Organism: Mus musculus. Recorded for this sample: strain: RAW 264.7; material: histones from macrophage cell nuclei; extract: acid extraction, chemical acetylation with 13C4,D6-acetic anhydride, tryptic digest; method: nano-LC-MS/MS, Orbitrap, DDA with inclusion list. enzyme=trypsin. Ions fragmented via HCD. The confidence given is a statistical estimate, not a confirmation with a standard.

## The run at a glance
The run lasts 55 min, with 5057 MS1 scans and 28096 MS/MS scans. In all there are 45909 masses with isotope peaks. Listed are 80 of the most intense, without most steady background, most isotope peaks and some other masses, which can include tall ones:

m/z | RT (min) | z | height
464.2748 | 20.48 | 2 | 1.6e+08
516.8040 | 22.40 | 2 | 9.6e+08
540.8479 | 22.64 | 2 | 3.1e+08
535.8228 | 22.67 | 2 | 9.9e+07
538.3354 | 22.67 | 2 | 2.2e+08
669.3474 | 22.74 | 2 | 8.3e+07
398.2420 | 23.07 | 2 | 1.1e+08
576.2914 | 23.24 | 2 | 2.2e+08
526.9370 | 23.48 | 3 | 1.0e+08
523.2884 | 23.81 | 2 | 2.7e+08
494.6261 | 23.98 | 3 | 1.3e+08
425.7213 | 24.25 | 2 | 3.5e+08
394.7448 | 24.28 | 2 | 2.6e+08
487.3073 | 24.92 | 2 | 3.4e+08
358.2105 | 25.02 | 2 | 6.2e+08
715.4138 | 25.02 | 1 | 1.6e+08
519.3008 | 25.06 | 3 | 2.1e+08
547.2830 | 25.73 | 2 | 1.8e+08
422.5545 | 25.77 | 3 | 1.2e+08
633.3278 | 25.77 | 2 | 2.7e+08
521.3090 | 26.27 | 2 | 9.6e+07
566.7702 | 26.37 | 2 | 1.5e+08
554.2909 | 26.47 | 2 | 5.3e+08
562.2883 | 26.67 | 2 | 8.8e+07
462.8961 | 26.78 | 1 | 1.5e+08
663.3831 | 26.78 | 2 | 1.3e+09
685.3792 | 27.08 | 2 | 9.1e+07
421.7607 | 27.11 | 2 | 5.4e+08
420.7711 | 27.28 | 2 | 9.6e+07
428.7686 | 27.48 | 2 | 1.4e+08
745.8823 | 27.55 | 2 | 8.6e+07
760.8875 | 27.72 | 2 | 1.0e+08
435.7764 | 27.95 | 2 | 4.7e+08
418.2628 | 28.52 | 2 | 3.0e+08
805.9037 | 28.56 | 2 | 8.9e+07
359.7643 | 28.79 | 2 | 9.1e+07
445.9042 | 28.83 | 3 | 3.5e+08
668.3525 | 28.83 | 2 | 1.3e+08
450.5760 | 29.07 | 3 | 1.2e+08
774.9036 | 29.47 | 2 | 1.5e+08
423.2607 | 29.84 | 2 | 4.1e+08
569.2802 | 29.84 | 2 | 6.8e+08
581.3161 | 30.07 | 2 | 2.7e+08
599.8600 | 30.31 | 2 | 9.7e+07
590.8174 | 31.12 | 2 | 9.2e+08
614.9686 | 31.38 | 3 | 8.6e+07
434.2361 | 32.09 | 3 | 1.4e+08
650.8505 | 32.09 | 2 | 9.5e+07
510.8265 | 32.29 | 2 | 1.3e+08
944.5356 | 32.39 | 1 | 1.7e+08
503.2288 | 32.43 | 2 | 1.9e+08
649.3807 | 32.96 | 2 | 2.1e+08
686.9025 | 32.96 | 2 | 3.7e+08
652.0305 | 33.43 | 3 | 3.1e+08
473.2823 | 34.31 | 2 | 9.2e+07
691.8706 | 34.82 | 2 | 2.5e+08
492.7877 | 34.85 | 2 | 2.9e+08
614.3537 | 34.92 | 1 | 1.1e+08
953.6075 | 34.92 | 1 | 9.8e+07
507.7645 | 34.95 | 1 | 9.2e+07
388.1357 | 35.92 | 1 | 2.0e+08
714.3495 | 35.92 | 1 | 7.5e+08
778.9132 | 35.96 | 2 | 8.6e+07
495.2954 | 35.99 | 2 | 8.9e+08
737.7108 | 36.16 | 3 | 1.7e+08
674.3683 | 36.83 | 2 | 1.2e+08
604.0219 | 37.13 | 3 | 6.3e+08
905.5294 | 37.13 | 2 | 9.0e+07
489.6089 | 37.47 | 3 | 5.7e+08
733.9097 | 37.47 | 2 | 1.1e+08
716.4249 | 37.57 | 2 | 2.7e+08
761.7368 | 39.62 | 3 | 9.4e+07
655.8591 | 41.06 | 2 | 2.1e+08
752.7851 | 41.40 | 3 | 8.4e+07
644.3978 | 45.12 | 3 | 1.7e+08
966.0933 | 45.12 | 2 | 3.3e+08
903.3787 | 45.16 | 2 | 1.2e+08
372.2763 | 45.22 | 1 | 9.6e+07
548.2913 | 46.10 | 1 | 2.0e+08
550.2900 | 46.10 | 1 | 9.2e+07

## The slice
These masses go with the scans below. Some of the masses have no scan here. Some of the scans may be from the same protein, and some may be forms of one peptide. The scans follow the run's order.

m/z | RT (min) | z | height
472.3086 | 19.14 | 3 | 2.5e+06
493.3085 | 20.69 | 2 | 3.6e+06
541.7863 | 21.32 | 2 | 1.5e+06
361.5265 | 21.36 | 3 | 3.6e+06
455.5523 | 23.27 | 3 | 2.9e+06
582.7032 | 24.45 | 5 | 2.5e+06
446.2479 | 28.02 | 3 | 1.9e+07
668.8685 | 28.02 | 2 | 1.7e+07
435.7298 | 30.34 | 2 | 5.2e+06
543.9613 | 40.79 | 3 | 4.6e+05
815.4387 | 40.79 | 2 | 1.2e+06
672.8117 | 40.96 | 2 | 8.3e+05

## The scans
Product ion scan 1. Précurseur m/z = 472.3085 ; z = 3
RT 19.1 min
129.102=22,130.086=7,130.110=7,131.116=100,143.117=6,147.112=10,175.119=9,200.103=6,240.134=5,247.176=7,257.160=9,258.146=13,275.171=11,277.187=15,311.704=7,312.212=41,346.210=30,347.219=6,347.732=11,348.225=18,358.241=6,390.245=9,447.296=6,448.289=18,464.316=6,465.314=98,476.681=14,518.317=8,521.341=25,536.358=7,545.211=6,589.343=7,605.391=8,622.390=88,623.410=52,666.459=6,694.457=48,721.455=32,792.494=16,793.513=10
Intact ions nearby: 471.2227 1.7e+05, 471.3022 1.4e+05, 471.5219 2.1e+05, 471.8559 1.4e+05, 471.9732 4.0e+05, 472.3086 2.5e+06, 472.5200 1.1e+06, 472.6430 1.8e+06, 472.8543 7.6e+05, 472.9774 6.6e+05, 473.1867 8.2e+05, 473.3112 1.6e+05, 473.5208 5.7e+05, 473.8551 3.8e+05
Rank 1: IQGLIPVLLRHR
Probability: 0.55
Other candidates: none
Protein: Atypical kinase COQ8B, mitochondrial (Coq8b, Q566J8), if the peptide is right
Peak assignments:
129.102=22 = unassigned,130.086=7 = unassigned,130.110=7 = unassigned,131.116=100 = unassigned,143.117=6 = unassigned,147.112=10 = unassigned,175.119=9 = y1,200.103=6 = unassigned,240.134=5 = unassigned,247.176=7 = unassigned,257.160=9 = unassigned,258.146=13 = unassigned,275.171=11 = unassigned,277.187=15 = unassigned,311.704=7 = unassigned,312.212=41 = unassigned,346.210=30 = unassigned,347.219=6 = unassigned,347.732=11 = y5^2,348.225=18 = unassigned,358.241=6 = unassigned,390.245=9 = unassigned,447.296=6 = unassigned,448.289=18 = unassigned,464.316=6 = unassigned,465.314=98 = unassigned,476.681=14 = unassigned,518.317=8 = unassigned,521.341=25 = unassigned,536.358=7 = unassigned,545.211=6 = unassigned,589.343=7 = unassigned,605.391=8 = unassigned,622.390=88 = b6,623.410=52 = unassigned,666.459=6 = unassigned,694.457=48 = y5,721.455=32 = b7,792.494=16 = unassigned,793.513=10 = y6

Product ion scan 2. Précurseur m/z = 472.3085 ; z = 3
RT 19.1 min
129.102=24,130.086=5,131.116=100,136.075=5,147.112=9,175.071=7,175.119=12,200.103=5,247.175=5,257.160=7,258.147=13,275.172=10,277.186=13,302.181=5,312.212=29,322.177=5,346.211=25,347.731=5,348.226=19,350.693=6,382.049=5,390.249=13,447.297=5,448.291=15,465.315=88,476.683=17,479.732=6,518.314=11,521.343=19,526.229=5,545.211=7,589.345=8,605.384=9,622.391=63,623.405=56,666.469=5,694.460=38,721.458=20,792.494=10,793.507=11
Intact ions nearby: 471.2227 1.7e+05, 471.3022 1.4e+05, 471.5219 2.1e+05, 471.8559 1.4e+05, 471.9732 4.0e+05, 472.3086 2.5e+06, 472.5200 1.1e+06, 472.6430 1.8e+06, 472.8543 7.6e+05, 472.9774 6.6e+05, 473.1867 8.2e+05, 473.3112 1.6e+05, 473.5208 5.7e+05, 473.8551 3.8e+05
Rank 1: IQGLIPVLLRHR
Probability: 0.60
Other candidates: none
Protein: Atypical kinase COQ8B, mitochondrial (Coq8b, Q566J8), if the peptide is right
Peak assignments:
129.102=24 = unassigned,130.086=5 = unassigned,131.116=100 = unassigned,136.075=5 = unassigned,147.112=9 = unassigned,175.071=7 = unassigned,175.119=12 = y1,200.103=5 = unassigned,247.175=5 = unassigned,257.160=7 = unassigned,258.147=13 = unassigned,275.172=10 = unassigned,277.186=13 = unassigned,302.181=5 = unassigned,312.212=29 = unassigned,322.177=5 = unassigned,346.211=25 = unassigned,347.731=5 = y5^2,348.226=19 = unassigned,350.693=6 = unassigned,382.049=5 = unassigned,390.249=13 = unassigned,447.297=5 = unassigned,448.291=15 = unassigned,465.315=88 = unassigned,476.683=17 = unassigned,479.732=6 = unassigned,518.314=11 = unassigned,521.343=19 = unassigned,526.229=5 = unassigned,545.211=7 = unassigned,589.345=8 = unassigned,605.384=9 = unassigned,622.391=63 = b6,623.405=56 = unassigned,666.469=5 = unassigned,694.460=38 = y5,721.458=20 = b7,792.494=10 = unassigned,793.507=11 = y6

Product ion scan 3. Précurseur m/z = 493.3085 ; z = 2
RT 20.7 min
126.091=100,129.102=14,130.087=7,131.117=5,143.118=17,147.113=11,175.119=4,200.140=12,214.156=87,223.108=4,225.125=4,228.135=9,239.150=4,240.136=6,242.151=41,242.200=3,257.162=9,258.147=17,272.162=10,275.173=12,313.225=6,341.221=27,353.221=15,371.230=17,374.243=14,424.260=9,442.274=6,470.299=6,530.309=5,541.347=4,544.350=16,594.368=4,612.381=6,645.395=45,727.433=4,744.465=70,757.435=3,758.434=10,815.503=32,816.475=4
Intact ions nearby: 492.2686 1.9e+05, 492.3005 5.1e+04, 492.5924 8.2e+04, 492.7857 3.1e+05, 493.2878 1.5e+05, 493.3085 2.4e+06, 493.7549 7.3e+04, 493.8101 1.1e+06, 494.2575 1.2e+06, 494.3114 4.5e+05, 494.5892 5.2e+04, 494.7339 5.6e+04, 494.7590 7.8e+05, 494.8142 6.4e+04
Rank 1: LQVVTAVQK
Probability: 0.60
Other candidates: LQVVTAQVK (confidence 0.15)
Peak assignments for the first candidate:
126.091=100 = unassigned,129.102=14 = y1-18,130.087=7 = y1-17,131.117=5 = unassigned,143.118=17 = unassigned,147.113=11 = y1,175.119=4 = unassigned,200.140=12 = internal QV-28,214.156=87 = a2,223.108=4 = unassigned,225.125=4 = b2-17,228.135=9 = internal QV,239.150=4 = unassigned,240.136=6 = unassigned,242.151=41 = b2,242.200=3 = unassigned,257.162=9 = y2-18,258.147=17 = y2-17,272.162=10 = internal VTA,275.173=12 = y2,313.225=6 = a3,341.221=27 = b3,353.221=15 = unassigned,371.230=17 = internal VVTA,374.243=14 = y3,424.260=9 = unassigned,442.274=6 = unassigned,470.299=6 = unassigned,530.309=5 = unassigned,541.347=4 = unassigned,544.350=16 = unassigned,594.368=4 = b6-18,612.381=6 = b6,645.395=45 = y6,727.433=4 = y7-17,744.465=70 = y7,757.435=3 = unassigned,758.434=10 = unassigned,815.503=32 = unassigned,816.475=4 = unassigned

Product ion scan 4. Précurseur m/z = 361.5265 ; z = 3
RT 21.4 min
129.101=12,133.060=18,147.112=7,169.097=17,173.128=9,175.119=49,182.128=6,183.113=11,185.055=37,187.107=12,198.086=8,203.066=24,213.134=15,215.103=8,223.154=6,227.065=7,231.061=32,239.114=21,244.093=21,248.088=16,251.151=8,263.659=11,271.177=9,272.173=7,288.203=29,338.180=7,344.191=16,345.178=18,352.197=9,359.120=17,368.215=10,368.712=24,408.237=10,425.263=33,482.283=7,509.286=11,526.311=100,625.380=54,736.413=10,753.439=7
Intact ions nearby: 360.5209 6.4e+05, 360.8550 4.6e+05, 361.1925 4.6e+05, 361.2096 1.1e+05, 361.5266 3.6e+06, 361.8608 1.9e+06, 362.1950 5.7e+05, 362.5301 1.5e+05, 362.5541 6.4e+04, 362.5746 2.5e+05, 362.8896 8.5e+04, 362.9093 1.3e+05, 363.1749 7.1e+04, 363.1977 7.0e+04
Rank 1: VDDQVTHIR
Probability: 0.99
Other candidates: none
Protein: Tyrosine-protein phosphatase non-receptor type 6 (Ptpn6, P29351)
Peak assignments:
129.101=12 = unassigned,133.060=18 = unassigned,147.112=7 = unassigned,169.097=17 = unassigned,173.128=9 = unassigned,175.119=49 = y1,182.128=6 = unassigned,183.113=11 = unassigned,185.055=37 = unassigned,187.107=12 = a2,198.086=8 = unassigned,203.066=24 = internal DD-28,213.134=15 = y3^2,215.103=8 = b2,223.154=6 = internal HI-28,227.065=7 = unassigned,231.061=32 = internal DD,239.114=21 = internal TH,244.093=21 = internal DQ,248.088=16 = unassigned,251.151=8 = internal HI,263.659=11 = y4^2,271.177=9 = y2-17,272.173=7 = unassigned,288.203=29 = y2,338.180=7 = internal VTH,344.191=16 = unassigned,345.178=18 = unassigned,352.197=9 = internal THI,359.120=17 = internal DDQ,368.215=10 = y6-18^2,368.712=24 = y6-17^2,408.237=10 = y3-17,425.263=33 = y3,482.283=7 = unassigned,509.286=11 = y4-17,526.311=100 = y4,625.380=54 = y5,736.413=10 = y6-17,753.439=7 = y6

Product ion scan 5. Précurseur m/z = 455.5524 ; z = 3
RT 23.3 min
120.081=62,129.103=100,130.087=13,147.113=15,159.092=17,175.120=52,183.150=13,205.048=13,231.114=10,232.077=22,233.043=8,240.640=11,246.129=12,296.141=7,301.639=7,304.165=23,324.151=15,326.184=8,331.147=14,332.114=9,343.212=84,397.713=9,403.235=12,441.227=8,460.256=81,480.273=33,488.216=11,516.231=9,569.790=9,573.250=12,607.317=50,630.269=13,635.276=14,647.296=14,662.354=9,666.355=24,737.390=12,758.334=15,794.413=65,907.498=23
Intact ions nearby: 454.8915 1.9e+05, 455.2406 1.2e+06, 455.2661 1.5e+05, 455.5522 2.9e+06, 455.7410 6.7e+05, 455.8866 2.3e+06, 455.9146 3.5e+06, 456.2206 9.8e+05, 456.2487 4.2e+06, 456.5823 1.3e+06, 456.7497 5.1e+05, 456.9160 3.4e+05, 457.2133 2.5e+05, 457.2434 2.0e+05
Rank 1: ASHGYGGQFGVER
Probability: 0.99
Other candidates: none
Protein: a variant or close relative of Hematopoietic lineage cell-specific protein (Hcls1, P49710)
Peak assignments:
120.081=62 = immonium F,129.103=100 = unassigned,130.087=13 = unassigned,147.113=15 = unassigned,159.092=17 = unassigned,175.120=52 = y1,183.150=13 = unassigned,205.048=13 = unassigned,231.114=10 = unassigned,232.077=22 = unassigned,233.043=8 = unassigned,240.640=11 = unassigned,246.129=12 = unassigned,296.141=7 = b3,301.639=7 = unassigned,304.165=23 = y2,324.151=15 = unassigned,326.184=8 = unassigned,331.147=14 = unassigned,332.114=9 = unassigned,343.212=84 = unassigned,397.713=9 = unassigned,403.235=12 = y3,441.227=8 = unassigned,460.256=81 = y4,480.273=33 = unassigned,488.216=11 = unassigned,516.231=9 = b5,569.790=9 = unassigned,573.250=12 = b6,607.317=50 = y5,630.269=13 = b7,635.276=14 = unassigned,647.296=14 = y12^2,662.354=9 = unassigned,666.355=24 = unassigned,737.390=12 = unassigned,758.334=15 = b8,794.413=65 = unassigned,907.498=23 = unassigned
Probable co-eluting peptide: KVAC[+57.0215]IGAWHPAR, 3+, precursor 455.91. Ions: y3 343.212, y4 480.273, y5 666.355, y6 737.390, y7 794.413, y8 907.498

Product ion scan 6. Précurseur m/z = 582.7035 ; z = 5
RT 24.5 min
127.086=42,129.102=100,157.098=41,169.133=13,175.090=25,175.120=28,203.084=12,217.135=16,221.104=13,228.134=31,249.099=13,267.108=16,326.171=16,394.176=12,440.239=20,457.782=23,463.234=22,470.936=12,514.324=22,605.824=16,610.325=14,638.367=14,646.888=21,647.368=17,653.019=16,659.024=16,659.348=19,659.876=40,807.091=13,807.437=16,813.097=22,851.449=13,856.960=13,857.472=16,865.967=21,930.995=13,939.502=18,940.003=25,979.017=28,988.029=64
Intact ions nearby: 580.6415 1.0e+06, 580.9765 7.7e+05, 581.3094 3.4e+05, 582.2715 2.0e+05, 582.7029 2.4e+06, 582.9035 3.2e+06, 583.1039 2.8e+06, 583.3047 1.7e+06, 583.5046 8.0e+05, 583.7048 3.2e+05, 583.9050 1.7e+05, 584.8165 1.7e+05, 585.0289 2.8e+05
Rank 1: GVAMNPVEHPFGGGNH[+15.9949]QHIGKPSTIRR
Probability: 0.60
Other candidates: GVAMNPVEHPFGGGNHQH[+15.9949]IGKPSTIRR (confidence 0.25)
Protein: Large ribosomal subunit protein uL2 (Rpl8, P62918)
Peak assignments for the first candidate:
127.086=42 = unassigned,129.102=100 = a2,157.098=41 = b2,169.133=13 = unassigned,175.090=25 = internal AM-28,175.120=28 = y1,203.084=12 = internal AM,217.135=16 = unassigned,221.104=13 = unassigned,228.134=31 = b3,249.099=13 = internal EH-18,267.108=16 = internal EH,326.171=16 = internal PVE,394.176=12 = unassigned,440.239=20 = unassigned,457.782=23 = y8^2,463.234=22 = internal PVEH,470.936=12 = unassigned,514.324=22 = y9^2,605.824=16 = unassigned,610.325=14 = unassigned,638.367=14 = y11-17^2,646.888=21 = y11^2,647.368=17 = unassigned,653.019=16 = unassigned,659.024=16 = y18^3,659.348=19 = unassigned,659.876=40 = unassigned,807.091=13 = unassigned,807.437=16 = unassigned,813.097=22 = y22^3,851.449=13 = unassigned,856.960=13 = y16-18^2,857.472=16 = unassigned,865.967=21 = y16^2,930.995=13 = y17-17^2,939.502=18 = y17^2,940.003=25 = y17^2+i,979.017=28 = y18-18^2,988.029=64 = y18^2

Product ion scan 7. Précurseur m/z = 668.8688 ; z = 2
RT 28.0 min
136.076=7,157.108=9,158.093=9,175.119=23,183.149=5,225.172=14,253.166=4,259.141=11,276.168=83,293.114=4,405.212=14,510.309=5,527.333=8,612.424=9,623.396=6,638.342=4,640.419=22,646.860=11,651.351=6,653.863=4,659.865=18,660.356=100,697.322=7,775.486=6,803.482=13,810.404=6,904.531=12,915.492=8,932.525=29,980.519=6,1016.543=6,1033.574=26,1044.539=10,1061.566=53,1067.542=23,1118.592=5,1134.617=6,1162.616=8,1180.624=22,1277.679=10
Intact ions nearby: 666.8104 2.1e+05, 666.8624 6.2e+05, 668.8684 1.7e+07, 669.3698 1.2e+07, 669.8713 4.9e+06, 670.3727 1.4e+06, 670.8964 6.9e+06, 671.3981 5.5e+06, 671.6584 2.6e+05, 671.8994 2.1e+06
Rank 1: RISGLIYEETR
Probability: 0.99
Other candidates: none
Protein: Histone H4 (H4c1, P62806)
Peak assignments:
136.076=7 = immonium Y,157.108=9 = y1-18,158.093=9 = y1-17,175.119=23 = y1,183.149=5 = unassigned,225.172=14 = unassigned,253.166=4 = b2-17,259.141=11 = y2-17,276.168=83 = y2,293.114=4 = internal YE,405.212=14 = y3,510.309=5 = b5-17,527.333=8 = b5,612.424=9 = a6,623.396=6 = b6-17,638.342=4 = unassigned,640.419=22 = b6,646.860=11 = unassigned,651.351=6 = unassigned,653.863=4 = unassigned,659.865=18 = precursor-18^2,660.356=100 = precursor-17^2,697.322=7 = y5,775.486=6 = a7,803.482=13 = b7,810.404=6 = y6,904.531=12 = a8,915.492=8 = b8-17,932.525=29 = b8,980.519=6 = y8,1016.543=6 = unassigned,1033.574=26 = a9,1044.539=10 = b9-17,1061.566=53 = b9,1067.542=23 = y9,1118.592=5 = unassigned,1134.617=6 = a10,1162.616=8 = b10,1180.624=22 = y10,1277.679=10 = unassigned

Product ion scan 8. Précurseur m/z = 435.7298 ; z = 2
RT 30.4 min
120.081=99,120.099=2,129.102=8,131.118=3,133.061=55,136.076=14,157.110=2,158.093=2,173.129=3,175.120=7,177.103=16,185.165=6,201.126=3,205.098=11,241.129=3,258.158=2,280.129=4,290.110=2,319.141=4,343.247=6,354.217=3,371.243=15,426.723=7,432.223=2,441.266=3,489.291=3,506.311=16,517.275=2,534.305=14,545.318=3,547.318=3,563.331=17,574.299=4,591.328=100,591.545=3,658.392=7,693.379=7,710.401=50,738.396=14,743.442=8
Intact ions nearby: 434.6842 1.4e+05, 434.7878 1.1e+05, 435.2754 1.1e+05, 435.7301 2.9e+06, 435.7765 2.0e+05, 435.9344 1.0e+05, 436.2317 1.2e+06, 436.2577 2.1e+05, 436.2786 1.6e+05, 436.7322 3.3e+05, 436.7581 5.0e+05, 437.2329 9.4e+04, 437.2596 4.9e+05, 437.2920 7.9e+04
Rank 1: RTLYGFGG
Probability: 0.98
Other candidates: none
Protein: Histone H4 (H4c1, P62806)
Peak assignments:
120.081=99 = immonium F,120.099=2 = unassigned,129.102=8 = unassigned,131.118=3 = unassigned,133.061=55 = y2,136.076=14 = immonium Y,157.110=2 = unassigned,158.093=2 = unassigned,173.129=3 = unassigned,175.120=7 = unassigned,177.103=16 = internal GF-28,185.165=6 = unassigned,201.126=3 = unassigned,205.098=11 = internal GF,241.129=3 = b2-17,258.158=2 = b2,280.129=4 = y3,290.110=2 = unassigned,319.141=4 = y4-18,343.247=6 = a3,354.217=3 = b3-17,371.243=15 = b3,426.723=7 = precursor-18^2,432.223=2 = unassigned,441.266=3 = unassigned,489.291=3 = unassigned,506.311=16 = a4,517.275=2 = b4-17,534.305=14 = b4,545.318=3 = unassigned,547.318=3 = unassigned,563.331=17 = a5,574.299=4 = b5-17,591.328=100 = b5,591.545=3 = unassigned,658.392=7 = unassigned,693.379=7 = unassigned,710.401=50 = a6,738.396=14 = b6,743.442=8 = unassigned

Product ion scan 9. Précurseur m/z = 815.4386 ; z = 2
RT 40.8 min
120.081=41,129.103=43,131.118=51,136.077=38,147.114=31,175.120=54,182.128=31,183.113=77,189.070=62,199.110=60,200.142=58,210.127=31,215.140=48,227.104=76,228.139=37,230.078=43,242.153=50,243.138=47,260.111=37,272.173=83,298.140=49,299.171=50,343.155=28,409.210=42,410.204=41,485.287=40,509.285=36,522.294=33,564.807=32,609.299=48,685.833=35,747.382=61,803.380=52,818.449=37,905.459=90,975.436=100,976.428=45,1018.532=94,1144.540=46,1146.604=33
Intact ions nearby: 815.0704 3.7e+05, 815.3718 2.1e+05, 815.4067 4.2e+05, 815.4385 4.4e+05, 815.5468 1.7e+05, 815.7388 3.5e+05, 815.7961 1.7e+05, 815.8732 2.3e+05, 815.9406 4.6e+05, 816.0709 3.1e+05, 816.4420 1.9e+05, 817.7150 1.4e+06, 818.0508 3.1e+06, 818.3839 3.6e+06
Rank 1: ELLQQISAFDNVPR
Probability: 0.99
Other candidates: none
Protein: Cell growth-regulating nucleolar protein (Lyar, Q08288)
Peak assignments:
120.081=41 = immonium F,129.103=43 = unassigned,131.118=51 = unassigned,136.077=38 = unassigned,147.114=31 = unassigned,175.120=54 = y1,182.128=31 = unassigned,183.113=77 = unassigned,189.070=62 = unassigned,199.110=60 = unassigned,200.142=58 = unassigned,210.127=31 = unassigned,215.140=48 = a2,227.104=76 = unassigned,228.139=37 = unassigned,230.078=43 = unassigned,242.153=50 = unassigned,243.138=47 = b2,260.111=37 = unassigned,272.173=83 = y2,298.140=49 = unassigned,299.171=50 = unassigned,343.155=28 = unassigned,409.210=42 = unassigned,410.204=41 = unassigned,485.287=40 = y4,509.285=36 = unassigned,522.294=33 = unassigned,564.807=32 = y10-18^2,609.299=48 = unassigned,685.833=35 = unassigned,747.382=61 = y6,803.380=52 = unassigned,818.449=37 = unassigned,905.459=90 = y8,975.436=100 = unassigned,976.428=45 = unassigned,1018.532=94 = y9,1144.540=46 = unassigned,1146.604=33 = y10

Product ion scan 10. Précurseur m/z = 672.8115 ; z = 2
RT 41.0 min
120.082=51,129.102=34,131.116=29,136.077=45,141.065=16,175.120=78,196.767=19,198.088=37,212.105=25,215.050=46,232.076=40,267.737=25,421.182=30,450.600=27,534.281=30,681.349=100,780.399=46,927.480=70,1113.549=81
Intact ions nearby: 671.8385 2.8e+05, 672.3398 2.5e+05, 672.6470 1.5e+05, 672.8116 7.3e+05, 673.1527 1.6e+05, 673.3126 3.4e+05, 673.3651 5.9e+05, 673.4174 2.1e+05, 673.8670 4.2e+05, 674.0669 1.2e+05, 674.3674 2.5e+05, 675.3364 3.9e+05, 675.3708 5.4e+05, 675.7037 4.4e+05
Rank 1: AC[+57.0215]GEFVFLMDR
Probability: 0.99
Other candidates: none
Protein: von Willebrand factor A domain-containing protein 5A (Vwa5a, Q99KC8)
Peak assignments:
120.082=51 = immonium F,129.102=34 = unassigned,131.116=29 = unassigned,136.077=45 = unassigned,141.065=16 = unassigned,175.120=78 = y1,196.767=19 = unassigned,198.088=37 = unassigned,212.105=25 = unassigned,215.050=46 = unassigned,232.076=40 = b2,267.737=25 = unassigned,421.182=30 = y3,450.600=27 = unassigned,534.281=30 = y4,681.349=100 = y5,780.399=46 = unassigned,927.480=70 = y7,1113.549=81 = y9

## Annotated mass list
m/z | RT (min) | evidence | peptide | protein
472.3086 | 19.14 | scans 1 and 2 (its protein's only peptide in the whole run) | IQGLIPVLLRHR (uncertain) | Coq8b, if the peptide is right (rests on one peptide)
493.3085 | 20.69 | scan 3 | LQVVTAVQK (uncertain) | -
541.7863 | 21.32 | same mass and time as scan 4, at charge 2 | VDDQVTHIR | Ptpn6
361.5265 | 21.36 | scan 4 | VDDQVTHIR | Ptpn6
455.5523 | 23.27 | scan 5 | ASHGYGGQFGVER | a variant or close relative of Hcls1
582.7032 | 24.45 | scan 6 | GVAMNPVEHPFGGGNH[+15.9949]QHIGKPSTIRR (site uncertain) | Rpl8
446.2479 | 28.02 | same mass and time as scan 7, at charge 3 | RISGLIYEETR | H4c1
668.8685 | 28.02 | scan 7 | RISGLIYEETR | H4c1
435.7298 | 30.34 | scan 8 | RTLYGFGG | H4c1
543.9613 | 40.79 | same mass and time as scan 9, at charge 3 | ELLQQISAFDNVPR | Lyar
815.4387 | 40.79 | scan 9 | ELLQQISAFDNVPR | Lyar
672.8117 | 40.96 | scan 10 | AC[+57.0215]GEFVFLMDR | Vwa5a

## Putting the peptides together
- Scans 7 and 8: 2 peptides of Histone H4 (H4c1, P62806). These scans cover residues 46-56 and 96-103 of its 103 residues.